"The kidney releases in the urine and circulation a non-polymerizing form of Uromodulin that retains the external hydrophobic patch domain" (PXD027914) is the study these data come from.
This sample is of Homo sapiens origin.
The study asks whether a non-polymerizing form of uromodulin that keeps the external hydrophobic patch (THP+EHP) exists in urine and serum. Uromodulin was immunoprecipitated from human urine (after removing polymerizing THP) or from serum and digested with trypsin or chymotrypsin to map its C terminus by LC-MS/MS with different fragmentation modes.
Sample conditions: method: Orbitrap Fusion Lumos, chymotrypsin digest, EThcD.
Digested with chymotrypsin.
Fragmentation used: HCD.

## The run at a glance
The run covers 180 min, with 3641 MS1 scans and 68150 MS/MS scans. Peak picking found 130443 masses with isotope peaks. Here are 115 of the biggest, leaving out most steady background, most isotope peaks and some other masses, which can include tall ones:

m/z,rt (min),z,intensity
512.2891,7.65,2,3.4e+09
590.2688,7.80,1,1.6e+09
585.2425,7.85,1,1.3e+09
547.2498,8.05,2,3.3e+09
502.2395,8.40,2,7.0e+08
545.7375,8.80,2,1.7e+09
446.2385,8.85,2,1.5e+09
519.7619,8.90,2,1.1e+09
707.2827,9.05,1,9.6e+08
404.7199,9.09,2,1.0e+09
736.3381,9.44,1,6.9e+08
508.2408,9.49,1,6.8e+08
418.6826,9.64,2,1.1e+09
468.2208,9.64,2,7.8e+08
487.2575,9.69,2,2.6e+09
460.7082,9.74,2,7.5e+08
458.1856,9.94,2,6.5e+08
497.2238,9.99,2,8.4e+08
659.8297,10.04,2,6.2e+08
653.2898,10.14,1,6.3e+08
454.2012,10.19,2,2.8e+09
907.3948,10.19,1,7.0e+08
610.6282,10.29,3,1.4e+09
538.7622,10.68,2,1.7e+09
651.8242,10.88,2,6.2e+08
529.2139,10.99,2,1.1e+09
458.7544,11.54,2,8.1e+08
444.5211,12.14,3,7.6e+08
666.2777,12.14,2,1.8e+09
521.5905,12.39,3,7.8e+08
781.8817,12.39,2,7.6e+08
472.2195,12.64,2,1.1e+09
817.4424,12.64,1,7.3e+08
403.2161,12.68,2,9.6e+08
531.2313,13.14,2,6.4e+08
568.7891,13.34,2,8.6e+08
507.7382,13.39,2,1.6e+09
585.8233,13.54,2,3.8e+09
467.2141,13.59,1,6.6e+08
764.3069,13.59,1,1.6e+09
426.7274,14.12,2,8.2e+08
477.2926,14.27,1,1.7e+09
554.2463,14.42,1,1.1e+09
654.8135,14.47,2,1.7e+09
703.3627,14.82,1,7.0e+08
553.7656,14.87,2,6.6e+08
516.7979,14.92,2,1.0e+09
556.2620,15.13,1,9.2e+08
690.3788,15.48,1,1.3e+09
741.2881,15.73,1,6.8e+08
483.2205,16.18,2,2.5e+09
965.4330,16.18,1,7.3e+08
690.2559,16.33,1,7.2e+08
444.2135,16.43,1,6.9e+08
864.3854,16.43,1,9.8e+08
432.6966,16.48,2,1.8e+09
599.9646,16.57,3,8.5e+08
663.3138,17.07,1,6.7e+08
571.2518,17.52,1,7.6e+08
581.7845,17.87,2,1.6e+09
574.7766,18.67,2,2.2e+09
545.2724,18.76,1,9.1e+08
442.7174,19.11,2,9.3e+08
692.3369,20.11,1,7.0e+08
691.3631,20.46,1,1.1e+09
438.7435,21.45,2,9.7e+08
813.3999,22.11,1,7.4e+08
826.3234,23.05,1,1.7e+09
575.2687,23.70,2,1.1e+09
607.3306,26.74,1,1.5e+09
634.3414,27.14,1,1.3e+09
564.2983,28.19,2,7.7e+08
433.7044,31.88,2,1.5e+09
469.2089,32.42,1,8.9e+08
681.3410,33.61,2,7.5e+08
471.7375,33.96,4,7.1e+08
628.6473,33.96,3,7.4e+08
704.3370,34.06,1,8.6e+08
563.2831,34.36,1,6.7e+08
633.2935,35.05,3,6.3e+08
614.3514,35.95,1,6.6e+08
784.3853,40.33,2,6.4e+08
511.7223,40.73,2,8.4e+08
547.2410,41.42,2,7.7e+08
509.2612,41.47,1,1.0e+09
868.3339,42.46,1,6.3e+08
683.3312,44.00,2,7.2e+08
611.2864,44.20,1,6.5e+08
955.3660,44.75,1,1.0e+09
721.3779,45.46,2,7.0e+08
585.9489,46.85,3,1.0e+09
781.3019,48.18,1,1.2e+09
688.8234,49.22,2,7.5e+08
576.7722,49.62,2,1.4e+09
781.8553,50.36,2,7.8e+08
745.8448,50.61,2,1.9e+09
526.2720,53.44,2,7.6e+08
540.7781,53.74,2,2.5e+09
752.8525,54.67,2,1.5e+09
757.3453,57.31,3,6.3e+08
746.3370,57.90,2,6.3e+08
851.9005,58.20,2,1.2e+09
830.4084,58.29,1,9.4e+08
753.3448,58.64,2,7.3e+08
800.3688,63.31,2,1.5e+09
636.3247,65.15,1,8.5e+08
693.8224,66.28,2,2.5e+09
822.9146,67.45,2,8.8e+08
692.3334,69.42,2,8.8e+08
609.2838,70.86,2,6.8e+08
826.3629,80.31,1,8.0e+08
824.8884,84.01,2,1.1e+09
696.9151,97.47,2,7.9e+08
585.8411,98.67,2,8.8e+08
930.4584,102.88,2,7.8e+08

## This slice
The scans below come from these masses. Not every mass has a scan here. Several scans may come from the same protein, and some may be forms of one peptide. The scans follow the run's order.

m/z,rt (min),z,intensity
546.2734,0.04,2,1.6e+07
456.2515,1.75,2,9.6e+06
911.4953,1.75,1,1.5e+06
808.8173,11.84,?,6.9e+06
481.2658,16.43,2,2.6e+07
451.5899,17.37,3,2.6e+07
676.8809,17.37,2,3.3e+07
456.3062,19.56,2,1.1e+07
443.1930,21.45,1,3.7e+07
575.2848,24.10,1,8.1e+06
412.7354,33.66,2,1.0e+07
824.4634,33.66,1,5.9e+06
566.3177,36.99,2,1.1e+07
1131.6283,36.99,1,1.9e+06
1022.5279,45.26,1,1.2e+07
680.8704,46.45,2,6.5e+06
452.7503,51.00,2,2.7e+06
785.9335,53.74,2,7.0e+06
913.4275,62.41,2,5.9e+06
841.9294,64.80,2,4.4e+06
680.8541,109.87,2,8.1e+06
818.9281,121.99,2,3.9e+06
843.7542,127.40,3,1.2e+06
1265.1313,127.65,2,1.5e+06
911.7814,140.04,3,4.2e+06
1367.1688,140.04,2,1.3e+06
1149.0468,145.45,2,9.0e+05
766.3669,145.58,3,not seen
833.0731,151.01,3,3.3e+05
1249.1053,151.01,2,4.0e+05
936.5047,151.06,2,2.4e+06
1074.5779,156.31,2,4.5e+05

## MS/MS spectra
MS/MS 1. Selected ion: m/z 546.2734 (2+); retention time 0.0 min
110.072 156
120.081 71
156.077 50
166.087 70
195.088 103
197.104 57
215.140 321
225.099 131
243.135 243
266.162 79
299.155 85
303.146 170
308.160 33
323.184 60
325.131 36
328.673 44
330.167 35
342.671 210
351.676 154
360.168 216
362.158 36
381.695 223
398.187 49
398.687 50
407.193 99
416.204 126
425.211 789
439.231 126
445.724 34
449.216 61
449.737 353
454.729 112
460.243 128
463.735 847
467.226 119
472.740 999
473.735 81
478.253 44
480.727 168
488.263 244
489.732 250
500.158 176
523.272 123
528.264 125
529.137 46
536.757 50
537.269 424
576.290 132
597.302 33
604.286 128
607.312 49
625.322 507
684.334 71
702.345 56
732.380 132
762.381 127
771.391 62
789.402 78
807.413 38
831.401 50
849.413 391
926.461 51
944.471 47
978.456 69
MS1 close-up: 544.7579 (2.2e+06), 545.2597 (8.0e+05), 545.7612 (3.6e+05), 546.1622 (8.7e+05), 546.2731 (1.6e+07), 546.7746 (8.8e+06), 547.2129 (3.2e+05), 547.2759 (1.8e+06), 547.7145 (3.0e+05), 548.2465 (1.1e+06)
Marked peaks: y1 (166.087), y2 (303.146), y3 (360.168), y4 (488.263), y5 (625.322), y6 (762.381), y6^2 (381.695), y7 (849.413), y7^2 (425.211), y8 (978.456), y8^2 (489.732), b2 (243.135), b3 (330.167), b4 (467.226), b5 (604.286), b6 (732.380), b7 (789.402), b8 (926.461), b8^2 (463.735), y7-H2O (831.401), y7-H2O^2 (416.204), y8-H2O^2 (480.727), b4-H2O (449.216), b7-H2O (771.391), b8-H2O^2 (454.729), a2 (215.140), a4 (439.231), a5 (576.290), precursor-H2O^2 (537.269), internal GH (195.088), internal SH-CO (197.104), internal SH (225.099), internal HK (266.162), internal HKG (323.184), internal SHH (362.158), internal HHKG (460.243), immonium H (110.072), immonium F (120.081)
Matches:
1. LESHHKGHF, probability 99%
Source protein: Cholesteryl ester transfer protein (CETP, P11597)

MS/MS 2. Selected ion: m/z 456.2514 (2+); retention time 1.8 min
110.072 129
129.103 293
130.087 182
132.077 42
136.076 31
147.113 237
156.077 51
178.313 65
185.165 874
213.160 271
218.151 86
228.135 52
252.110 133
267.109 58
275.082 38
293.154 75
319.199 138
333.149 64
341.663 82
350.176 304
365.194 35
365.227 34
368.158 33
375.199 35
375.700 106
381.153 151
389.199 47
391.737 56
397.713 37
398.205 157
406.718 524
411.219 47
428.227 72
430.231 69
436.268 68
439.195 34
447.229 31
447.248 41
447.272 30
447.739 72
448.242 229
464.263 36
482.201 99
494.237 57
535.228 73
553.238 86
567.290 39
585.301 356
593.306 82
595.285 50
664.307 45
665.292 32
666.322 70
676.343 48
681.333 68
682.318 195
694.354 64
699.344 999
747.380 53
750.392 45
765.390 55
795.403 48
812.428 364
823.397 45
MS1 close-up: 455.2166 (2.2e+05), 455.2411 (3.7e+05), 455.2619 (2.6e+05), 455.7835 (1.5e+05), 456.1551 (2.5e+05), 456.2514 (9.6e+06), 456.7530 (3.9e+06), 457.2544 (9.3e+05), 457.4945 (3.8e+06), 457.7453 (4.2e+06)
Marked peaks: y1 (147.113), y2 (218.151), y3 (319.199), y4 (448.242), y5 (585.301), y5^2 (293.154), y6 (699.344), y6^2 (350.176), y7 (812.428), y7^2 (406.718), b2 (213.160), b4 (464.263), b5 (593.306), b6 (694.354), b7 (765.390), y1-H2O (129.103), y1-NH3 (130.087), y4-H2O (430.231), y5-H2O (567.290), y6-H2O (681.333), y6-NH3 (682.318), y6-NH3^2 (341.663), y7-NH3 (795.403), y7-H2O^2 (397.713), y7-NH3^2 (398.205), b6-H2O (676.343), b7-H2O (747.380), a2 (185.165), a4 (436.268), precursor-H2O^2 (447.248), precursor-NH3^2 (447.739), internal LN (228.135), internal NH (252.110), internal HE (267.109), internal LNH (365.194), internal HET (368.158), internal NHE (381.153), internal HETA (439.195), internal NHET (482.201), internal LNHE (494.237), immonium H (110.072)
Matches:
1. VLNHETAK, probability 99%
Source protein: Cholesteryl ester transfer protein (CETP, P11597)

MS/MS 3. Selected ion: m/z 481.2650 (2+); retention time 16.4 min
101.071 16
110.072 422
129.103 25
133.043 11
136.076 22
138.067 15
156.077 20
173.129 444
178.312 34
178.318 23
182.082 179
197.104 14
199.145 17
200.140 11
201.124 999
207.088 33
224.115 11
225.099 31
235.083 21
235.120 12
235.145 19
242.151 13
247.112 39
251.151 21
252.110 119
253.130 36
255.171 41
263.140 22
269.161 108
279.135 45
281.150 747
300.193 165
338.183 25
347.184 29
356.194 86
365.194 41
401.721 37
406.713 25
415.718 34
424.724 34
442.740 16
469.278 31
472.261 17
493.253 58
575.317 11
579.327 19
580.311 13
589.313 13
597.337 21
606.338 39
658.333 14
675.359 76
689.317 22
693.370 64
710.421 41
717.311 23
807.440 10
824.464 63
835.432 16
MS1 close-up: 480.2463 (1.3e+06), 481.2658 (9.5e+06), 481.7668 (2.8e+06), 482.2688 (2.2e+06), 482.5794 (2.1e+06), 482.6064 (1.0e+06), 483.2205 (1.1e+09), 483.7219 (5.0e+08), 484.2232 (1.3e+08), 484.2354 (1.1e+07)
Marked peaks: y2 (269.161), y3 (356.194), y4 (469.278), y4^2 (235.145), y5 (597.337), y6 (710.421), y7 (824.464), b2 (252.110), b3 (365.194), b4 (493.253), b5 (606.338), b6 (693.370), b6^2 (347.184), b7^2 (415.718), y2-H2O (251.151), y3-H2O (338.183), y5-H2O (579.327), y5-NH3 (580.311), y7-NH3 (807.440), b2-NH3 (235.083), b5-NH3 (589.313), b6-H2O (675.359), b7-H2O^2 (406.713), a2 (224.115), precursor-H2O^2 (472.261), immonium Q (101.071), immonium H (110.072)
Matches:
1. HNIQISHL, probability 99%
Source protein: Cholesteryl ester transfer protein (CETP, P11597)

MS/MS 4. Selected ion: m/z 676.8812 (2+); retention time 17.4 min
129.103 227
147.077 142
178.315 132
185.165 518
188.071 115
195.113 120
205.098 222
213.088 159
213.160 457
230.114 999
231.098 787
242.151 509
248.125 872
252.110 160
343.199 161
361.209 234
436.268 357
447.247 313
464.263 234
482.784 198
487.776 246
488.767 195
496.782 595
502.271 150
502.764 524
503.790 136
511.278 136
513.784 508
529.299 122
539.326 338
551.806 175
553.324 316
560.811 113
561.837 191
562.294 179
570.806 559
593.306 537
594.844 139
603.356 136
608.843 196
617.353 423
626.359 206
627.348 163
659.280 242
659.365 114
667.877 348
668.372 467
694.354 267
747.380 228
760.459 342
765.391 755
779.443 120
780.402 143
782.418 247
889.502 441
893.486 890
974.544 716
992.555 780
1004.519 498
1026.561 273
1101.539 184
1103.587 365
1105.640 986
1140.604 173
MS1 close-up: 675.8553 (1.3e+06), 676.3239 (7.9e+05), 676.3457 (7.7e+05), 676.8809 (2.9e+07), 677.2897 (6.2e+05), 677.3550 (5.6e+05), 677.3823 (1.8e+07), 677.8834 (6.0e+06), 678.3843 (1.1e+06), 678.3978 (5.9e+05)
Against scan 2, the neutral mass is about 441.26 Da heavier. The peaks in common include scan 2's b2, b4, b5, b6 and b7. Shifted by that mass, divided by the ion's charge: scan 2's y3 to 760.459 (y7 here), y4 to 889.502 (y8 here), y5 to 1026.561 (y9 here), y5^2 to 513.784 (y9^2 here), y6 to 1140.604 (y10 here).
Marked peaks: y2 (248.125), y3 (361.209), y7 (760.459), y8 (889.502), y9 (1026.561), y9^2 (513.784), y10 (1140.604), y10^2 (570.806), y11^2 (627.348), b2 (213.160), b4 (464.263), b5 (593.306), b6 (694.354), b7 (765.391), b8 (893.486), b8^2 (447.247), b9 (992.555), b9^2 (496.782), b10 (1105.640), b10^2 (553.324), b11^2 (617.353), y2-H2O (230.114), y2-NH3 (231.098), y3-H2O (343.199), y10-NH3^2 (562.294), b7-H2O (747.380), b9-H2O (974.544), b9-H2O^2 (487.776), b11-NH3^2 (608.843), a2 (185.165), a4 (436.268), precursor-H2O^2 (667.877), precursor-NH3^2 (668.372), internal IQ (242.151), internal NH (252.110)
Matches:
1. VLNHETAKVIQT, probability 99%
Source protein: Cholesteryl ester transfer protein (CETP, P11597)

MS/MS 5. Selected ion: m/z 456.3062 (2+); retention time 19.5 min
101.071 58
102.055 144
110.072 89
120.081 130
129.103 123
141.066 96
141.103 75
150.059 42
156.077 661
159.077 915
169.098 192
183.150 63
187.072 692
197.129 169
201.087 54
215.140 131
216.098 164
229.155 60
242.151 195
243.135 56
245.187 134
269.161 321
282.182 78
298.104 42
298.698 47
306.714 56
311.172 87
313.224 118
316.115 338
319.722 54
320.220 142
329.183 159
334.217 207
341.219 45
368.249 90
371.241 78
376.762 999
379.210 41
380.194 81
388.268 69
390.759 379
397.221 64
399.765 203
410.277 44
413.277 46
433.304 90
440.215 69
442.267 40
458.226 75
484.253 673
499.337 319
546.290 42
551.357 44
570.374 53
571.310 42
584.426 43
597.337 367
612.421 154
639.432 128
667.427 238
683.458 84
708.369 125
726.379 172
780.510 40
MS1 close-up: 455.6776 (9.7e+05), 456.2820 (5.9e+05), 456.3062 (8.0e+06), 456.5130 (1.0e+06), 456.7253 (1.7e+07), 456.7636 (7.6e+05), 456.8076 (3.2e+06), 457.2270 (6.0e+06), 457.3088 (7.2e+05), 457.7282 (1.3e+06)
Marked peaks: y2 (245.187), y4 (413.277), b3 (371.241), b4 (499.337), b5^2 (298.698), b6 (667.427), b6^2 (334.217), b7 (780.510), b7^2 (390.759), a6 (639.432)
Matches:
1. RITKPALL, probability 70%
2. something unlisted, probability 30%
Source protein: Cholesteryl ester transfer protein (CETP, P11597), if the peptide is right

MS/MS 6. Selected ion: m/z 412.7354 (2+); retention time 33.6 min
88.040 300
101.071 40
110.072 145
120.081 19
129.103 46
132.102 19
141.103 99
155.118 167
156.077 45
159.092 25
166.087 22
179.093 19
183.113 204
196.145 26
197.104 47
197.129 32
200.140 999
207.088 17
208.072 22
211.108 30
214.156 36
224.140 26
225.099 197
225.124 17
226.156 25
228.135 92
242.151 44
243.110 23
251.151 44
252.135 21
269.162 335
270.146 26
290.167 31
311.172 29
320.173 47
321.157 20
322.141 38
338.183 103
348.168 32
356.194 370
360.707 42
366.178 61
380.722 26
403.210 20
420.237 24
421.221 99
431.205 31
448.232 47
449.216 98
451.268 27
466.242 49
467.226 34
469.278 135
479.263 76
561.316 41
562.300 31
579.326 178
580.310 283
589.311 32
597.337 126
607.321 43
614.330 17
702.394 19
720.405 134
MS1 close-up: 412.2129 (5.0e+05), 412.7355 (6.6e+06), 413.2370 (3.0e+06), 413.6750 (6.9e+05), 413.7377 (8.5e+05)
Relative to scan 3, this peptide measures about 137.06 Da lighter. Recurring here: scan 3's y2 and y5. Moved by the same mass: scan 3's b3 to 228.135 (b2 here), b4 to 356.194 (b3 here), b5 to 469.278 (b4 here).
Marked peaks: y1 (132.102), y2 (269.162), y5 (597.337), b2 (228.135), b3 (356.194), b4 (469.278), y2-H2O (251.151), y5-H2O (579.326), y5-NH3 (580.310), y5-H2O^2 (290.167), b2-NH3 (211.108), b3-H2O (338.183), b4-H2O (451.268), a2 (200.140), internal SH-CO (197.104), internal SH-H2O (207.088), internal IQ-CO (214.156), internal SH (225.099), internal IQ (242.151), internal QISH (466.242), immonium Q (101.071), immonium H (110.072)
Matches:
1. NIQISHL, probability 99%
Source protein: Cholesteryl ester transfer protein (CETP, P11597)

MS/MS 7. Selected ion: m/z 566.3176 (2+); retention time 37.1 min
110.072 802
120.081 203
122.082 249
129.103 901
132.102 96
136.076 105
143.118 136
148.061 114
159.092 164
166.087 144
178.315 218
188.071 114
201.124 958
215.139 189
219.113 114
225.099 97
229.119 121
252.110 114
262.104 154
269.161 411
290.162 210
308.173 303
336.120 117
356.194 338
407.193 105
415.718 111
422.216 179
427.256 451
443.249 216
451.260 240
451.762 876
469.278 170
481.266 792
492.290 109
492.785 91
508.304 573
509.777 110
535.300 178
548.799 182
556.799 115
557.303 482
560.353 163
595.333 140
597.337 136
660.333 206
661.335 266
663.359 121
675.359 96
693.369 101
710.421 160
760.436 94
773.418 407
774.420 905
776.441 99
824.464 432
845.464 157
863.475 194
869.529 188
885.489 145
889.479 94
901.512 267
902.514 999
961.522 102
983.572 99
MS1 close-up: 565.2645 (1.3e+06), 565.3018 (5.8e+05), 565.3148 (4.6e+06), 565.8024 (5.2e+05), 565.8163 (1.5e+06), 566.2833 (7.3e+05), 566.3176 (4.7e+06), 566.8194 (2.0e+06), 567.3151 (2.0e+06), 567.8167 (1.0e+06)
Compared with scan 3, the neutral mass is about 170.11 Da heavier. Recurring here: scan 3's y2, y3, y4, y5, y6 and y7. Moved by the same mass: that scan's b2 to 422.216 (b4 here), b3 to 535.300 (b5 here), b4 to 663.359 (b6 here), b5 to 776.441 (b7 here), b6 to 863.475 (b8 here).
Marked peaks: y1 (132.102), y2 (269.161), y3 (356.194), y4 (469.278), y5 (597.337), y6 (710.421), y7 (824.464), y8 (961.522), y8^2 (481.266), b3 (308.173), b4 (422.216), b5 (535.300), b6 (663.359), b7 (776.441), b8 (863.475), b3-H2O (290.162), b8-H2O (845.464), a2 (143.118), immonium H (110.072)
Matches:
1. GLHNIQISHL, probability 99%
Source protein: Cholesteryl ester transfer protein (CETP, P11597)

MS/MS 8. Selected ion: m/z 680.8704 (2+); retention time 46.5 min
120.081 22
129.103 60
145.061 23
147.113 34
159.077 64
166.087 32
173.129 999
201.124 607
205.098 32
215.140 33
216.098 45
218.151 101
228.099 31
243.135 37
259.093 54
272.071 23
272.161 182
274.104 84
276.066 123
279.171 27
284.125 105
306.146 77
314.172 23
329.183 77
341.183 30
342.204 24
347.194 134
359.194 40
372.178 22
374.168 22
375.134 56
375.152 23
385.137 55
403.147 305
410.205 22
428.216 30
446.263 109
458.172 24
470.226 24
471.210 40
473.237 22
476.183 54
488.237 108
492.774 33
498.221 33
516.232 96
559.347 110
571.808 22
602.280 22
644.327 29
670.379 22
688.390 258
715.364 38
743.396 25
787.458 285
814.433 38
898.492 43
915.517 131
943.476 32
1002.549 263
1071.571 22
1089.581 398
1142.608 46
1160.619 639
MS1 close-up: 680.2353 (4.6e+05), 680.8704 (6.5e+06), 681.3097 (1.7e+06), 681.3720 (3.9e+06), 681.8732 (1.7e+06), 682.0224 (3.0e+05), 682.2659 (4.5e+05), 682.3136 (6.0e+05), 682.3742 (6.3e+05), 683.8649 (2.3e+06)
Marked peaks: y1 (147.113), y2 (218.151), y3 (347.194), y4 (446.263), y5 (559.347), y6 (688.390), y7 (787.458), y8 (915.517), y9 (1002.549), y10 (1089.581), y11 (1160.619), b2 (201.124), b3 (272.161), b4 (359.194), y1-H2O (129.103), y3-H2O (329.183), y6-H2O (670.379), y8-NH3 (898.492), y9-H2O^2 (492.774), y10-H2O (1071.571), y11-H2O (1142.608), y11-H2O^2 (571.808), b4-H2O (341.183), b5-H2O (428.216), a2 (173.129), internal AS (159.077), internal EL-CO (215.140), internal SQ (216.098), internal EL (243.135), internal VEL (342.204), internal ASSQ (374.168)
Matches:
1. SIASSQVELVEAK, probability 99%
Source protein: Cholesteryl ester transfer protein (CETP, P11597)

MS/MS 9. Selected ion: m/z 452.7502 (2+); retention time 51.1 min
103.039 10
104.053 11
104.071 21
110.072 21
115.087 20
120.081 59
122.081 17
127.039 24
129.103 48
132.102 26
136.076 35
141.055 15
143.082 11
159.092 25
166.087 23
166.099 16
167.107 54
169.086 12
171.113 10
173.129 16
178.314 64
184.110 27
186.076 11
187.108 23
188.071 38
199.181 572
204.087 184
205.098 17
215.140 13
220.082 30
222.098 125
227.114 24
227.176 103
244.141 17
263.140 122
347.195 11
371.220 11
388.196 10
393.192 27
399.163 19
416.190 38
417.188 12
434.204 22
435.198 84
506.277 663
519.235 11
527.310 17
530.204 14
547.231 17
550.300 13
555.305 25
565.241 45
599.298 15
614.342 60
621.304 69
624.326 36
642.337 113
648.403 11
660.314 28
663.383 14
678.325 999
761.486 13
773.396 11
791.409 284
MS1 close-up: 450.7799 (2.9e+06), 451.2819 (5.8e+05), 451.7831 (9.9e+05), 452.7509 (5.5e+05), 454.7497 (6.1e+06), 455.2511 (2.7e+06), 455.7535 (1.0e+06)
Marked peaks: y1 (132.102), y2 (263.140), y4 (506.277), y5 (621.304), y6 (678.325), y7 (791.409), b2 (227.176), b7 (773.396), y6-H2O (660.314), a2 (199.181), internal LG (171.113), internal SR (244.141), internal GDSR (416.190), immonium M (104.053)
Matches:
1. LLGDSRML, probability 99%
Source protein: Cholesteryl ester transfer protein (CETP, P11597)

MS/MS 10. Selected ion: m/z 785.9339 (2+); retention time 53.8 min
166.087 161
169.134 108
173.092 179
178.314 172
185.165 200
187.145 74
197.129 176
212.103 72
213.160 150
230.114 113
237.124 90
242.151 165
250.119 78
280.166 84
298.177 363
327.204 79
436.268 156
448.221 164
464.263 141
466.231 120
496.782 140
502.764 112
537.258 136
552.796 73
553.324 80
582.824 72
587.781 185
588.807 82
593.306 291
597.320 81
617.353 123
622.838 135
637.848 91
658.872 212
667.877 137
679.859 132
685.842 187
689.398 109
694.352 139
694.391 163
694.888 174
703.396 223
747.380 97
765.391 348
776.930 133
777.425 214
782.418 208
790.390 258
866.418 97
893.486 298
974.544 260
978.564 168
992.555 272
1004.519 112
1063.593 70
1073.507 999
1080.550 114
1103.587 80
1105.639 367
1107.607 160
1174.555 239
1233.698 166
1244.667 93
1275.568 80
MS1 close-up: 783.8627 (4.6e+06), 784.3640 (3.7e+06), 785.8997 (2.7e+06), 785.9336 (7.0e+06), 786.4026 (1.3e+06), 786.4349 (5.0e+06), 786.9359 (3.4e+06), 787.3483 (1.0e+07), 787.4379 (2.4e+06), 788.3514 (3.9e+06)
Compared with scan 4, the neutral mass is about 218.11 Da heavier. Recurring here: that scan's b6, b7, b8, b9, b9^2, b10, b10^2 and b11^2. Moved by the same mass, divided by the ion's charge: scan 4's y2 to 466.231 (y4 here), y7 to 978.564 (y9 here), y8 to 1107.607 (y10 here), y9 to 1244.667 (y11 here), y9^2 to 622.838 (y11^2 here).
Marked peaks: y1 (166.087), y2 (237.124), y4 (466.231), y9 (978.564), y10 (1107.607), y11 (1244.667), y11^2 (622.838), y12^2 (679.859), b2 (213.160), b3 (327.204), b4 (464.263), b5 (593.306), b6 (694.352), b7 (765.391), b8 (893.486), b9 (992.555), b9^2 (496.782), b10 (1105.639), b10^2 (553.324), b11 (1233.698), b11^2 (617.353), b12^2 (667.877), b13^2 (703.396), y4-H2O (448.221), b7-H2O (747.380), b9-H2O (974.544), b12-H2O^2 (658.872), b13-H2O^2 (694.391), b13-NH3^2 (694.888), a2 (185.165), a4 (436.268), precursor-H2O^2 (776.930), precursor-NH3^2 (777.425), internal TA (173.092), internal QT-H2O (212.103), internal QT (230.114), internal IQ (242.151)
Matches:
1. VLNHETAKVIQTAF, probability 99%
Source protein: Cholesteryl ester transfer protein (CETP, P11597)

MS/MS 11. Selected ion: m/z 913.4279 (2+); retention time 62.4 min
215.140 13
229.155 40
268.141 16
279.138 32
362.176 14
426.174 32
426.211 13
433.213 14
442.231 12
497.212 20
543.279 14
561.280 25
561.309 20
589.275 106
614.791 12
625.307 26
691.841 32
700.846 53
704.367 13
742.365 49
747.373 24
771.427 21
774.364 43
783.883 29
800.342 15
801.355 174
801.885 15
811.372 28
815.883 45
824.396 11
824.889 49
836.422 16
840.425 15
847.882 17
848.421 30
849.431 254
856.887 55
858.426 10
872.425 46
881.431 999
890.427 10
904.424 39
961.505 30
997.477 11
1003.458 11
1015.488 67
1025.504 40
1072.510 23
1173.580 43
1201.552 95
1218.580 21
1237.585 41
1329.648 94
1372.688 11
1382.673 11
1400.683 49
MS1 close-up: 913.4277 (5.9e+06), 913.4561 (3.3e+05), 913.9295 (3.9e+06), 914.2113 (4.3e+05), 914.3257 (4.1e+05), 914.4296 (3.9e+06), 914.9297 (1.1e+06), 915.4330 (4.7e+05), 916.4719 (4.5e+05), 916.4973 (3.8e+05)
Marked peaks: y2 (279.138), y3 (426.174), y4 (497.212), y5 (625.307), y7 (811.372), y9 (1025.504), y11 (1237.585), b2 (268.141), b4 (426.211), b5 (589.275), b7 (801.355), b9 (1015.488), b10 (1072.510), b11 (1201.552), b12 (1329.648), b13 (1400.683), b13^2 (700.846), b14^2 (774.364), b15^2 (847.882), y2-CH4SO (215.140), y3-CH4SO (362.176), y4-CH4SO (433.213), y5-CH4SO (561.309), y7-CH4SO (747.373), y8-CH4SO (848.421), y9-CH4SO (961.505), y11-CH4SO (1173.580), b9-H2O (997.477), b13-H2O (1382.673), b13-H2O^2 (691.841), a5 (561.280), a13 (1372.688), precursor-CH4SO^2 (881.431), precursor-H2O^2 (904.424)
Matches:
1. [-17.0265]-QRASYPDITGEKAM[+15.9949]M[+15.9949]L, probability 99%
Source protein: Cholesteryl ester transfer protein (CETP, P11597)

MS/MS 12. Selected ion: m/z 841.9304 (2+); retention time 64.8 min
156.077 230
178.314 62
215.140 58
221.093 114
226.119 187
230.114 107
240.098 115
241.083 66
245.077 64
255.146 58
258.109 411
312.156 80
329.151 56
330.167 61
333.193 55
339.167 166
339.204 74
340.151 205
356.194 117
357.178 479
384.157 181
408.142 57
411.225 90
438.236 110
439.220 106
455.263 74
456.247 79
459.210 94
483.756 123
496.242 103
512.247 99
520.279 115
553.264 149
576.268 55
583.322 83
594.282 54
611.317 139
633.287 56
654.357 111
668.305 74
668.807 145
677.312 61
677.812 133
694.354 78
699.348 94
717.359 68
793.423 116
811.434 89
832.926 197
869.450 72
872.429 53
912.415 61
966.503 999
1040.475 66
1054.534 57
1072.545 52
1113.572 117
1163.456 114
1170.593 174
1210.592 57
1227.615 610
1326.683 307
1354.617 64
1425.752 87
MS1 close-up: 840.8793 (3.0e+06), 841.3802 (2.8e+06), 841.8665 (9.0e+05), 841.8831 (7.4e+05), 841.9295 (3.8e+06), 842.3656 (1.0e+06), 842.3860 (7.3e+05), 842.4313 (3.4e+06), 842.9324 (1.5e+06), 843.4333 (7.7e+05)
Marked peaks: y1 (156.077), y2 (255.146), y3 (356.194), y4 (455.263), y5 (583.322), y6 (654.357), y8 (869.450), y9 (966.503), y9^2 (483.756), y10 (1113.572), y11 (1170.593), y12 (1227.615), y13 (1326.683), y14 (1425.752), b2 (258.109), b3 (357.178), b4 (456.247), b7 (717.359), b2-H2O (240.098), b2-NH3 (241.083), b3-H2O (339.167), b3-NH3 (340.151), b4-H2O (438.236), b4-NH3 (439.220), b5-NH3 (496.242), b6-NH3 (553.264), b7-H2O (699.348), b12-H2O (1210.592), a2 (230.114), precursor-H2O^2 (832.926), internal PSQAQ (512.247), internal PSQAQV (611.317)
Matches:
1. QEVVGGFPSQAQVTVH, probability 99%
Source protein: Cholesteryl ester transfer protein (CETP, P11597)

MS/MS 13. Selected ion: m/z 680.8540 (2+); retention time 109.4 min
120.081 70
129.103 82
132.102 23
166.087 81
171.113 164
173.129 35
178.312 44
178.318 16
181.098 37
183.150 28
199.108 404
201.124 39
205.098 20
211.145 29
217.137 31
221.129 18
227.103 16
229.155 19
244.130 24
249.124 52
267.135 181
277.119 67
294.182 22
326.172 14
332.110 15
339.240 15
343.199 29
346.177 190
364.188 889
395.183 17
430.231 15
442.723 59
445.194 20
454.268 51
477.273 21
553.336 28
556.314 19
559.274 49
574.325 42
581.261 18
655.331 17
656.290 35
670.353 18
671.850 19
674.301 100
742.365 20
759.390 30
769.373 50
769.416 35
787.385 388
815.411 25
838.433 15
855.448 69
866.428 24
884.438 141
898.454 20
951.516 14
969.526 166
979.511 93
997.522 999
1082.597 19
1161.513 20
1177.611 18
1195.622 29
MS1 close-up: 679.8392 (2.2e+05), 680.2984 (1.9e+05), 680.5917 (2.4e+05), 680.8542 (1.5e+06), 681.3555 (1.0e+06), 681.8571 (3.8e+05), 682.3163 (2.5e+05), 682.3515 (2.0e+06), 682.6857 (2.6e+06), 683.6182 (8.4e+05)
Marked peaks: y1 (166.087), y2 (267.135), y3 (364.188), y4 (477.273), y5 (574.325), b2 (244.130), b3 (343.199), b4 (430.231), b5 (559.274), b6 (674.301), b7 (787.385), b8 (884.438), b8^2 (442.723), b9 (997.522), b11 (1195.622), y2-H2O (249.124), y3-H2O (346.177), y5-H2O (556.314), b2-NH3 (227.103), b3-NH3 (326.172), b6-H2O (656.290), b7-H2O (769.373), b8-H2O (866.428), b9-H2O (979.511), b11-H2O (1177.611), a7 (759.390), a9 (969.526), precursor-H2O^2 (671.850), internal PT-CO (171.113), internal PT-H2O (181.098), internal LP-CO (183.150), internal PT (199.108), internal LP (211.145), internal SED (332.110), internal SEDL (445.194), immonium F (120.081)
Matches:
1. KN[+0.9840]VSEDLPLPTF, probability 99%
Source protein: Cholesteryl ester transfer protein (CETP, P11597)

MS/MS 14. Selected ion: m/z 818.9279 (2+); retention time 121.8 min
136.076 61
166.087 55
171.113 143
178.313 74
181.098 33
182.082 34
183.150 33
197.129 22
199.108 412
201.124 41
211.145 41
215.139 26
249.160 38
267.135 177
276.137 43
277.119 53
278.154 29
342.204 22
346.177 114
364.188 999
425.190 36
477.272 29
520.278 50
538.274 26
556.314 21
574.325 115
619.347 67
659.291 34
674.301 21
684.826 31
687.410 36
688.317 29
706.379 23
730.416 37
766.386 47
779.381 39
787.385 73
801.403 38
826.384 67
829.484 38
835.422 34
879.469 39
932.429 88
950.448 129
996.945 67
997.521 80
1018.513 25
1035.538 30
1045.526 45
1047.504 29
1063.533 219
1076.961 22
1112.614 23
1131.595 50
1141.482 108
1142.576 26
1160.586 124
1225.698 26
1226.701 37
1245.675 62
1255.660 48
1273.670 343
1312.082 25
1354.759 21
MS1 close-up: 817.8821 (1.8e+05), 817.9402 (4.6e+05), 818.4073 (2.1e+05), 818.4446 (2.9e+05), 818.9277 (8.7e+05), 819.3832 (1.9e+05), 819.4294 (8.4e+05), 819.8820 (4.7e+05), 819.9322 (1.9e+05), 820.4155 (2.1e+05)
Compared with scan 13, the neutral mass is about 276.15 Da heavier. Recurring here: that scan's y1, y2, y3, y4 and y5. Moved by the same mass: that scan's b2 to 520.278 (b4 here), b3 to 619.347 (b5 here), b4 to 706.379 (b6 here), b5 to 835.422 (b7 here), b6 to 950.448 (b8 here).
Marked peaks: y1 (166.087), y2 (267.135), y3 (364.188), y4 (477.272), y5 (574.325), y6 (687.410), y9 (1018.513), b4 (520.278), b5 (619.347), b6 (706.379), b7 (835.422), b8 (950.448), b9 (1063.533), b10 (1160.586), b11 (1273.670), y3-H2O (346.177), y5-H2O (556.314), b9-H2O (1045.526), b10-H2O (1142.576), b11-H2O (1255.660), a2 (249.160), a9 (1035.538), a11 (1245.675), internal PT-CO (171.113), internal PT-H2O (181.098), internal LP-CO (183.150), internal PT (199.108), internal LP (211.145), immonium Y (136.076)
Matches:
1. IYKN[+0.9840]VSEDLPLPTF, probability 95%
Source protein: Cholesteryl ester transfer protein (CETP, P11597)

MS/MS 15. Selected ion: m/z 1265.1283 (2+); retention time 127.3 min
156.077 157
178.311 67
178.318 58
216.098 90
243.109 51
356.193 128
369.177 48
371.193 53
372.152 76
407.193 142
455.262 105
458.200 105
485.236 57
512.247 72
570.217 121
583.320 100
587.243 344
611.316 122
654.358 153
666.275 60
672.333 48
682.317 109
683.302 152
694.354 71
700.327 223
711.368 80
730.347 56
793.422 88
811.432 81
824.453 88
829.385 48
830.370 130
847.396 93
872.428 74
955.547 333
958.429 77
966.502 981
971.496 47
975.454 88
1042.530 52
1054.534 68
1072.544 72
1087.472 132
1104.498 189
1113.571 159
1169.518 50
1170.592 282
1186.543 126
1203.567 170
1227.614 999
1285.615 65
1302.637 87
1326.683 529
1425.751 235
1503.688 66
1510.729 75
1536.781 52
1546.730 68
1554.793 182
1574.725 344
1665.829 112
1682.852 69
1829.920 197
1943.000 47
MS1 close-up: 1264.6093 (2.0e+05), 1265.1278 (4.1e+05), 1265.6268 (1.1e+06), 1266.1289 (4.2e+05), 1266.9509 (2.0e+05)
Relative to scan 12, the neutral mass is about 846.40 Da heavier. Shared peaks include that scan's y5, y6, y9, y10, y11, y12, y13 and y14. Shifted by that mass: that scan's b2 to 1104.498 (b9 here), b3 to 1203.567 (b10 here), b4 to 1302.637 (b11 here).
Marked peaks: y1 (156.077), y3 (356.193), y4 (455.262), y5 (583.320), y6 (654.358), y9 (966.502), y10 (1113.571), y11 (1170.592), y12 (1227.614), y13 (1326.683), y14 (1425.751), y15 (1554.793), y16 (1682.852), y17 (1829.920), y18 (1943.000), b2 (216.098), b4 (458.200), b5 (587.243), b6 (700.327), b7 (847.396), b8 (975.454), b9 (1104.498), b10 (1203.567), b11 (1302.637), y15-H2O (1536.781), y16-NH3 (1665.829), b5-NH3 (570.217), b6-H2O (682.317), b6-NH3 (683.302), b7-H2O (829.385), b7-NH3 (830.370), b8-NH3 (958.429), b9-NH3 (1087.472), b10-NH3 (1186.543), b11-NH3 (1285.615), b14-NH3 (1546.730), a6 (672.333), internal NQ (243.109), internal QEI (371.193), internal NQE (372.152), internal NQEI (485.236), internal PSQAQ (512.247), internal PSQAQV (611.316)
Matches:
1. NTNQEIFQEVVGGFPSQAQVTVH, probability 99%
Source protein: Cholesteryl ester transfer protein (CETP, P11597)

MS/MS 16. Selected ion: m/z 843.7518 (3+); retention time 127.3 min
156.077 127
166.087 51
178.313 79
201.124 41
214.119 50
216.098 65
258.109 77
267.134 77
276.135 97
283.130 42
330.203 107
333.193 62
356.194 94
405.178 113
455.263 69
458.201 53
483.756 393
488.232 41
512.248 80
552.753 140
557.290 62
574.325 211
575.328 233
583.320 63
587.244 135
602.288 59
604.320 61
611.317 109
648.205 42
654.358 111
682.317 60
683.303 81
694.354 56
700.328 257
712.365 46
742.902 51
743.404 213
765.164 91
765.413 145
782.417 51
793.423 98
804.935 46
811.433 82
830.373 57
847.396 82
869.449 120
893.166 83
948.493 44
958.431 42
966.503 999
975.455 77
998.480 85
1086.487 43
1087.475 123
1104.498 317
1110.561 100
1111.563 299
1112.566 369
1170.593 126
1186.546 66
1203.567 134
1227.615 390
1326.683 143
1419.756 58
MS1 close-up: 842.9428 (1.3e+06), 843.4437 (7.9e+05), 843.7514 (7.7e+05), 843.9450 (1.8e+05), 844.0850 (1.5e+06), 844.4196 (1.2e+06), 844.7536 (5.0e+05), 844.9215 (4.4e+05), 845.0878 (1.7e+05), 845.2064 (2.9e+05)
The same neutral mass as scan 15, at another charge and at about the same time. The peaks in common include scan 15's y3, y4, y5, y6, y9, y11, y12 and y13.
Marked peaks: y1 (156.077), y3 (356.194), y4 (455.263), y5 (583.320), y6 (654.358), y7 (782.417), y8 (869.449), y9 (966.503), y9^2 (483.756), y10^2 (557.290), y11 (1170.593), y12 (1227.615), y13 (1326.683), b2 (216.098), b4 (458.201), b5 (587.244), b6 (700.328), b7 (847.396), b8 (975.455), b9 (1104.498), b10 (1203.567), y9-H2O (948.493), b6-H2O (682.317), b6-NH3 (683.303), b7-NH3 (830.373), b8-NH3 (958.431), b9-H2O (1086.487), b9-NH3 (1087.475), b10-NH3 (1186.546), internal VT (201.124), internal VGG (214.119), internal QE (258.109), internal FQ (276.135), internal FQE (405.178), internal PSQAQ (512.248), internal PSQAQV (611.317)
Matches:
1. NTNQEIFQEVVGGFPSQAQVTVH, probability 99%
Source protein: Cholesteryl ester transfer protein (CETP, P11597)

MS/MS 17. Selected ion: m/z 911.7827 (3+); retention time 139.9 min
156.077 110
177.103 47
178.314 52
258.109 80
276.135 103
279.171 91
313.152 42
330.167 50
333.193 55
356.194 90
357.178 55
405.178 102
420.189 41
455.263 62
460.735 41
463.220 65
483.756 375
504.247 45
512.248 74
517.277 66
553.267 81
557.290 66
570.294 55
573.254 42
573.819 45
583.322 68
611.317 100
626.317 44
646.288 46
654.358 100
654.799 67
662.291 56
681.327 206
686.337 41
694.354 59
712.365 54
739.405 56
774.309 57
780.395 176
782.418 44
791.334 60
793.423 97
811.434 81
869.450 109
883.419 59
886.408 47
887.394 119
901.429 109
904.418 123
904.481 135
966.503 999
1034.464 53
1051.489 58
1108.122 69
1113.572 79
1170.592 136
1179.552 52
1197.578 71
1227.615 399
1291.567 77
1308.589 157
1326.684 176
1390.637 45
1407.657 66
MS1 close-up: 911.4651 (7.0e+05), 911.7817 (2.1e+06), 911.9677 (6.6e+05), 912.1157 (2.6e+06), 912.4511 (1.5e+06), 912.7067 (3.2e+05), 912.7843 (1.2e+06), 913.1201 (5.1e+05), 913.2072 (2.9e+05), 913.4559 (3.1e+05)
Against scan 15, this peptide measures about 204.08 Da heavier. Shared peaks include scan 15's y4, y5, y6, y9, y10, y11, y12 and y13. Moved by the same mass: that scan's b2 to 420.189 (b4 here), b4 to 662.291 (b6 here), b5 to 791.334 (b7 here), b6 to 904.418 (b8 here), b7 to 1051.489 (b9 here).
Marked peaks: y1 (156.077), y3 (356.194), y4 (455.263), y5 (583.322), y6 (654.358), y7 (782.418), y8 (869.450), y9 (966.503), y9^2 (483.756), y10 (1113.572), y10^2 (557.290), y11 (1170.592), y12 (1227.615), y13 (1326.684), b4 (420.189), b6 (662.291), b7 (791.334), b8 (904.418), b9 (1051.489), b10 (1179.552), b11 (1308.589), b12 (1407.657), b7-NH3 (774.309), b8-H2O (886.408), b8-NH3 (887.394), b9-NH3 (1034.464), b11-NH3 (1291.567), b12-NH3 (1390.637), a2 (177.103), internal QE (258.109), internal FQ (276.135), internal PSQ (313.152), internal QEV (357.178), internal FQE (405.178), internal FQEV (504.247), internal PSQAQ (512.248), internal PSQAQV (611.317)
Matches:
1. GFNTNQEIFQEVVGGFPSQAQVTVH, probability 99%
Source protein: Cholesteryl ester transfer protein (CETP, P11597)

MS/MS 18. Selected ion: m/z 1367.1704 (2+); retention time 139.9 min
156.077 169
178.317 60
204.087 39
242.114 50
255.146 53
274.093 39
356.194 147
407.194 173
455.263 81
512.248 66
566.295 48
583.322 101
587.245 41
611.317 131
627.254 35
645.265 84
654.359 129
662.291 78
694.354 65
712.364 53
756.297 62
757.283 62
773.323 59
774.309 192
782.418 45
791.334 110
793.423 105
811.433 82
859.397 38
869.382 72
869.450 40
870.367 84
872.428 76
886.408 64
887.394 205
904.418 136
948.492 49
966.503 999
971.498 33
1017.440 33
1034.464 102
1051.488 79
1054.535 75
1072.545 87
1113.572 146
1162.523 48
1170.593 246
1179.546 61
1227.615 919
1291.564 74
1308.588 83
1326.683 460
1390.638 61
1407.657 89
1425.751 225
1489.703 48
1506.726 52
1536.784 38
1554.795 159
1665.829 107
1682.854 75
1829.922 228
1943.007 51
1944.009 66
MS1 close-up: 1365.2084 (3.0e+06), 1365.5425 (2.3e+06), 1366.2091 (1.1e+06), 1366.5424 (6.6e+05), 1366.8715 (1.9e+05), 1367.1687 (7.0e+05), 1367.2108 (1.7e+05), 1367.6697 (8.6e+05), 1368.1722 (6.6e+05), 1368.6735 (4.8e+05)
The same neutral mass as scan 17, at another charge and at about the same time. The peaks in common include that scan's y6, y7, y8, y9, y10, y11, y12 and y13.
Marked peaks: y1 (156.077), y2 (255.146), y3 (356.194), y4 (455.263), y5 (583.322), y6 (654.359), y7 (782.418), y8 (869.450), y9 (966.503), y10 (1113.572), y11 (1170.593), y12 (1227.615), y13 (1326.683), y14 (1425.751), y15 (1554.795), y16 (1682.854), y17 (1829.922), y18 (1943.007), b6 (662.291), b7 (791.334), b8 (904.418), b9 (1051.488), b10 (1179.546), b11 (1308.588), b12 (1407.657), b13 (1506.726), y5-NH3 (566.295), y9-H2O (948.492), y15-H2O (1536.784), y16-NH3 (1665.829), b6-NH3 (645.265), b7-H2O (773.323), b7-NH3 (774.309), b8-H2O (886.408), b8-NH3 (887.394), b9-NH3 (1034.464), b10-NH3 (1162.523), b11-NH3 (1291.564), b12-NH3 (1390.638), b13-NH3 (1489.703), internal PSQAQ (512.248), internal PSQAQV (611.317), y18 13C (1944.009)
Matches:
1. GFNTNQEIFQEVVGGFPSQAQVTVH, probability 99%
Source protein: Cholesteryl ester transfer protein (CETP, P11597)

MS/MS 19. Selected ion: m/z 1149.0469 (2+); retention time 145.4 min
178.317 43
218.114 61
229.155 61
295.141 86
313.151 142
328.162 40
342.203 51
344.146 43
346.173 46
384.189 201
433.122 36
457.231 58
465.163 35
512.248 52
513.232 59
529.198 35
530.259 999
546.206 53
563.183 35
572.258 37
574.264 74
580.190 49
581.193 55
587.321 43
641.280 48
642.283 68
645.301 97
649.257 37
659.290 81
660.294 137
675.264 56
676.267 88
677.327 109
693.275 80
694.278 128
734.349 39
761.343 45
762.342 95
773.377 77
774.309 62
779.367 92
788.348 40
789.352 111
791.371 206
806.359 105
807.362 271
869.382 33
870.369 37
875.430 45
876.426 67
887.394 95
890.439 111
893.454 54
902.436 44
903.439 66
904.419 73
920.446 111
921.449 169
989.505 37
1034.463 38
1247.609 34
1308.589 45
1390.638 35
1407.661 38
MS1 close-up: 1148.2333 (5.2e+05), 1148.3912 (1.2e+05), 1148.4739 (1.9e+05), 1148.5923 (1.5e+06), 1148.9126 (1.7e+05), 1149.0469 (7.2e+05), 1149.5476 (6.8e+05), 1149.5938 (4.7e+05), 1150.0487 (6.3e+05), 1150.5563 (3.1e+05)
Against scan 18, the neutral mass is about 436.25 Da lighter. Shared peaks include scan 18's b8, b11 and b12. Moved by the same mass: that scan's y6 to 218.114 (y2 here), y7 to 346.173 (y3 here), y9 to 530.259 (y5 here), y10 to 677.327 (y6 here), y11 to 734.349 (y7 here).
Marked peaks: y2 (218.114), y3 (346.173), y5 (530.259), y6 (677.327), y7 (734.349), y8 (791.371), y9 (890.439), y10 (989.505), b8 (904.419), b11 (1308.589), b12 (1407.661), y3-H2O (328.162), y5-H2O (512.248), y5-NH3 (513.232), b7-NH3 (774.309), b8-NH3 (887.394), b9-NH3 (1034.463), b12-NH3 (1390.638), a8 (876.426), internal PSQ-H2O (295.141), internal PSQ (313.151), internal PSQA (384.189)
Matches:
1. GFNTNQEIFQEVVGGFPSQAQ, probability 90%
Source protein: Cholesteryl ester transfer protein (CETP, P11597)

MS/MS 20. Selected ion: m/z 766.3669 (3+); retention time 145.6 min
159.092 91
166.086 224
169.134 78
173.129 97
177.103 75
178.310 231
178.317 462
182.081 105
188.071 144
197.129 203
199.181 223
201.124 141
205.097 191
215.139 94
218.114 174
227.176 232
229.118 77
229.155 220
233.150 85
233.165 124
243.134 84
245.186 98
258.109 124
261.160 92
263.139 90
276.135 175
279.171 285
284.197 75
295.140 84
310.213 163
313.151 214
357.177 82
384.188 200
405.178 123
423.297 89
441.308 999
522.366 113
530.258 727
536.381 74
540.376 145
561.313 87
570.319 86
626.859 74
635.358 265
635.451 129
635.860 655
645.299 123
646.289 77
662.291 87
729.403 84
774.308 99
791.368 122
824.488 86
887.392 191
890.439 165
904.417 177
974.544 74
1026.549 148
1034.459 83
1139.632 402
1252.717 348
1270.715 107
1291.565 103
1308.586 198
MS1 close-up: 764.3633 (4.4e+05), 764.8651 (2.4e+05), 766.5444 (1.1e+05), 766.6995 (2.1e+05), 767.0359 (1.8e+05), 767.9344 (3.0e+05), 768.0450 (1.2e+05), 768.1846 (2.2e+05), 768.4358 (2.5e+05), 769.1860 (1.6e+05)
The same neutral mass as scan 19, at another charge and at about the same time. Recurring here: scan 19's b8, b11, y2, y5, y8 and y9.
Marked peaks: y2 (218.114), y5 (530.258), y8 (791.368), y9 (890.439), b2 (205.097), b6 (662.291), b8 (904.417), b11 (1308.586), b7-NH3 (774.308), b8-NH3 (887.392), b9-NH3 (1034.459), b11-NH3 (1291.565), a2 (177.103), internal PSQ-H2O (295.140), internal PSQ (313.151), internal QEV (357.177), internal PSQA (384.188), internal FQE (405.178)
Matches:
1. GFNTNQEIFQEVVGGFPSQAQ, probability 90%
Source protein: Cholesteryl ester transfer protein (CETP, P11597)

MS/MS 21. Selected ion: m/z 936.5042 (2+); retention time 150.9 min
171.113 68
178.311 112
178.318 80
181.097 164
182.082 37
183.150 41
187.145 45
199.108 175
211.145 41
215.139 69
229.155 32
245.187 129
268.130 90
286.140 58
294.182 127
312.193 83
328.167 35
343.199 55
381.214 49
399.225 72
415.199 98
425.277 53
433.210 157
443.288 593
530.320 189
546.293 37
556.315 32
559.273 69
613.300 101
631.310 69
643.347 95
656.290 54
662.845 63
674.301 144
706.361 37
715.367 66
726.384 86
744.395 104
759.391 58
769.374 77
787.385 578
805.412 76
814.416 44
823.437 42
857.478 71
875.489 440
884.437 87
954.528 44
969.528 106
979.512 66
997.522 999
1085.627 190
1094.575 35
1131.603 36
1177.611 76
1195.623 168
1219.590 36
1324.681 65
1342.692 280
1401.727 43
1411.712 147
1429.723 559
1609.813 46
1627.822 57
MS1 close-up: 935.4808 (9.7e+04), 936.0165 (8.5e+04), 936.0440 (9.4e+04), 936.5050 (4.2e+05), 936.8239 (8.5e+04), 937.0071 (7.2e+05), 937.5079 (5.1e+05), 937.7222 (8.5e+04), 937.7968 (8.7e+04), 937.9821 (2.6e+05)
Compared with scan 13, the neutral mass is about 511.30 Da heavier. Recurring here: that scan's b3, b5, b6, b7, b8, b9 and b11. Moved by the same mass: that scan's y3 to 875.489 (y8 here), y5 to 1085.627 (y10 here).
Marked peaks: y2 (245.187), y4 (443.288), y5 (530.320), y8 (875.489), y10 (1085.627), b3 (343.199), b5 (559.273), b6 (674.301), b7 (787.385), b8 (884.437), b9 (997.522), b10 (1094.575), b11 (1195.623), b12 (1342.692), b13 (1429.723), b13^2 (715.367), b15 (1627.822), b15^2 (814.416), y4-H2O (425.277), y8-H2O (857.478), b6-H2O (656.290), b7-H2O (769.374), b9-H2O (979.512), b11-H2O (1177.611), b12-H2O (1324.681), b12-H2O^2 (662.845), b13-H2O (1411.712), b13-H2O^2 (706.361), b15-H2O (1609.813), b15-H2O^2 (805.412), a7 (759.391), a9 (969.528), a13 (1401.727), internal PT-CO (171.113), internal PT-H2O (181.097), internal LP-CO (183.150), internal TL-CO (187.145), internal PT (199.108), internal LP (211.145), internal TL (215.139), internal SPT-H2O (268.130), internal SPT (286.140), internal LPT-H2O (294.182), internal LPT (312.193), internal SPTL (399.225), internal PTFS (433.210), internal PLPTF (556.315), internal PTFSPT (631.310), internal PLPTFS (643.347)
Matches:
1. KN[+0.9840]VSEDLPLPTFSPTLL, probability 98%
Source protein: Cholesteryl ester transfer protein (CETP, P11597)

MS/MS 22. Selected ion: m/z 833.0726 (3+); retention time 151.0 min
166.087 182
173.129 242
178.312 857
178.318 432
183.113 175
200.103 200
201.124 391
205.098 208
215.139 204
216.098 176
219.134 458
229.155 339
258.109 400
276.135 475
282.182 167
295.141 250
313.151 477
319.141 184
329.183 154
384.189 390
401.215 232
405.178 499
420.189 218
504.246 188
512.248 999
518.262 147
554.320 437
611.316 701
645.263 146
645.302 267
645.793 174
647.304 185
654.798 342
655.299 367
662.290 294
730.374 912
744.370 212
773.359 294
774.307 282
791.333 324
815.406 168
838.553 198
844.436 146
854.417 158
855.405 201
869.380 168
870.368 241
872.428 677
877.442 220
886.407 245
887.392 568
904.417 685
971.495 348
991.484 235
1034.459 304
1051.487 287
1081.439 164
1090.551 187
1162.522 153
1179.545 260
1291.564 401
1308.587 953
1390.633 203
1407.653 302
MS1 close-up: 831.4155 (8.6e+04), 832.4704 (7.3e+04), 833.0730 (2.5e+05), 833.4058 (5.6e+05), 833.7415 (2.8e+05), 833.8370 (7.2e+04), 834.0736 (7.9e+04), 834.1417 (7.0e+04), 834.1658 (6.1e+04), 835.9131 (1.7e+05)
Compared with scan 19, the neutral mass is about 200.12 Da heavier. Recurring here: that scan's b8, b11 and b12. Shifted by that mass: that scan's y5 to 730.374 (y7 here), y6 to 877.442 (y8 here), y8 to 991.484 (y10 here), y9 to 1090.551 (y11 here).
Marked peaks: y2 (219.134), y7 (730.374), y8 (877.442), y10 (991.484), y11 (1090.551), b2 (205.098), b3 (319.141), b4 (420.189), b6 (662.290), b7 (791.333), b8 (904.417), b9 (1051.487), b10 (1179.545), b11 (1308.587), b12 (1407.653), y2-H2O (201.124), y3-H2O (329.183), b6-NH3 (645.263), b7-NH3 (774.307), b8-H2O (886.407), b8-NH3 (887.392), b9-NH3 (1034.459), b10-NH3 (1162.522), b11-NH3 (1291.564), b12-NH3 (1390.633), internal QA (200.103), internal NT (216.098), internal QE (258.109), internal FQ (276.135), internal PSQ-H2O (295.141), internal PSQ (313.151), internal PSQA (384.189), internal FQE (405.178), internal FQEV (504.246), internal PSQAQ (512.248), internal QEIF (518.262), internal PSQAQV (611.316)
Matches:
1. GFNTNQEIFQEVVGGFPSQAQVT, probability 99%
Source protein: Cholesteryl ester transfer protein (CETP, P11597)

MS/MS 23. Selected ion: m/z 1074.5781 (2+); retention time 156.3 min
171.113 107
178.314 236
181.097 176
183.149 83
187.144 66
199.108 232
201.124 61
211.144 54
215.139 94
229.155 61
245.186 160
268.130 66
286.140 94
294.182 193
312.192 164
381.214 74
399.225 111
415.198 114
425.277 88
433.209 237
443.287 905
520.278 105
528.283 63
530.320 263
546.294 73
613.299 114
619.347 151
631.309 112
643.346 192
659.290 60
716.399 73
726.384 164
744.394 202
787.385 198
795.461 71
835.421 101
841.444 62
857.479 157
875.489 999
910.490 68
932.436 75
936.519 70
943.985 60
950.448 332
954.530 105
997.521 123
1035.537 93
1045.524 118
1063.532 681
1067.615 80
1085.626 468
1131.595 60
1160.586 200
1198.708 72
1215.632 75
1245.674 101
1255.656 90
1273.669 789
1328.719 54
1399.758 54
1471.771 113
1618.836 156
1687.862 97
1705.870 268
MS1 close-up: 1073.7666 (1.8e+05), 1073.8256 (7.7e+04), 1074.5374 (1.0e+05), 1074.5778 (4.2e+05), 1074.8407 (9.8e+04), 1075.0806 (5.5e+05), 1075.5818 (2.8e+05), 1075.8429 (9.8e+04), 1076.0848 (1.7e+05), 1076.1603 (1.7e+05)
Relative to scan 21, this peptide measures about 276.15 Da heavier. The peaks in common include that scan's y2, y4, y5, y8 and y10. Moved by the same mass: that scan's b3 to 619.347 (b5 here), b5 to 835.421 (b7 here), b6 to 950.448 (b8 here), b7 to 1063.532 (b9 here), b8 to 1160.586 (b10 here).
Marked peaks: y2 (245.186), y4 (443.287), y5 (530.320), y8 (875.489), y10 (1085.626), y11 (1198.708), b4 (520.278), b5 (619.347), b7 (835.421), b8 (950.448), b9 (1063.532), b10 (1160.586), b11 (1273.669), b13 (1471.771), b14 (1618.836), b15 (1705.870), y4-H2O (425.277), y8-H2O (857.479), y10-H2O (1067.615), b8-H2O (932.436), b9-H2O (1045.524), b11-H2O (1255.656), b15-H2O (1687.862), b17-NH3^2 (943.985), a9 (1035.537), a11 (1245.674), internal PT-CO (171.113), internal PT-H2O (181.097), internal LP-CO (183.149), internal TL-CO (187.144), internal PT (199.108), internal LP (211.144), internal TL (215.139), internal SPT-H2O (268.130), internal SPT (286.140), internal LPT-H2O (294.182), internal LPT (312.192), internal SPTL (399.225), internal PTFS (433.209), internal PTFSPT (631.309), internal PLPTFS (643.346)
Matches:
1. IYKN[+0.9840]VSEDLPLPTFSPTLL, probability 95%
Source protein: Cholesteryl ester transfer protein (CETP, P11597)

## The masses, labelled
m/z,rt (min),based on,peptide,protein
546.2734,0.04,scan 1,LESHHKGHF,CETP
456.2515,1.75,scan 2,VLNHETAK,CETP
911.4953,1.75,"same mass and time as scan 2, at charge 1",VLNHETAK,CETP
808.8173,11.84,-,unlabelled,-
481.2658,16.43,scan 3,HNIQISHL,CETP
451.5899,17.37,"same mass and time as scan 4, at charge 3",VLNHETAKVIQT,CETP
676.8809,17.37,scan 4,VLNHETAKVIQT,CETP
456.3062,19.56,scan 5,RITKPALL (uncertain),"CETP, if the peptide is right"
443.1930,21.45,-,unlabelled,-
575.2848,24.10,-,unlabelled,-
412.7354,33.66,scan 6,NIQISHL,CETP
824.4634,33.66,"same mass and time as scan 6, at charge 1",NIQISHL,CETP
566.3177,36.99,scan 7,GLHNIQISHL,CETP
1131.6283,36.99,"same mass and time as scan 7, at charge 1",GLHNIQISHL,CETP
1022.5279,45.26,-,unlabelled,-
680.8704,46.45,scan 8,SIASSQVELVEAK,CETP
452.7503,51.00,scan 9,LLGDSRML,CETP
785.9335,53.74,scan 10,VLNHETAKVIQTAF,CETP
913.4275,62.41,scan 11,[-17.0265]-QRASYPDITGEKAM[+15.9949]M[+15.9949]L,CETP
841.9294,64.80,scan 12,QEVVGGFPSQAQVTVH,CETP
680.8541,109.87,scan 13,KN[+0.9840]VSEDLPLPTF,CETP
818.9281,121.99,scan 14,IYKN[+0.9840]VSEDLPLPTF,CETP
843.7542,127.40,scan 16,NTNQEIFQEVVGGFPSQAQVTVH,CETP
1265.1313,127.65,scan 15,NTNQEIFQEVVGGFPSQAQVTVH,CETP
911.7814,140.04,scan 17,GFNTNQEIFQEVVGGFPSQAQVTVH,CETP
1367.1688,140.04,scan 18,GFNTNQEIFQEVVGGFPSQAQVTVH,CETP
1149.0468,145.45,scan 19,GFNTNQEIFQEVVGGFPSQAQ,CETP
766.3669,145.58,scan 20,GFNTNQEIFQEVVGGFPSQAQ,CETP
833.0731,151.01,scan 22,GFNTNQEIFQEVVGGFPSQAQVT,CETP
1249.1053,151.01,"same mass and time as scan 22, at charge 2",GFNTNQEIFQEVVGGFPSQAQVT,CETP
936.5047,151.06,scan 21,KN[+0.9840]VSEDLPLPTFSPTLL,CETP
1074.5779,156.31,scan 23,IYKN[+0.9840]VSEDLPLPTFSPTLL,CETP

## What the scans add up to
- Scans 1, 2, 3, 4, 6, 7, 8, 9, 10, 11, 12, 13, 14, 15, 16, 17, 18, 19, 20, 21, 22 and 23: 19 peptides of Cholesteryl ester transfer protein (CETP, P11597). These scans cover residues 39-68, 75-97, 245-278 and 317-341 of its 493 residues. Scan 5 may belong here too.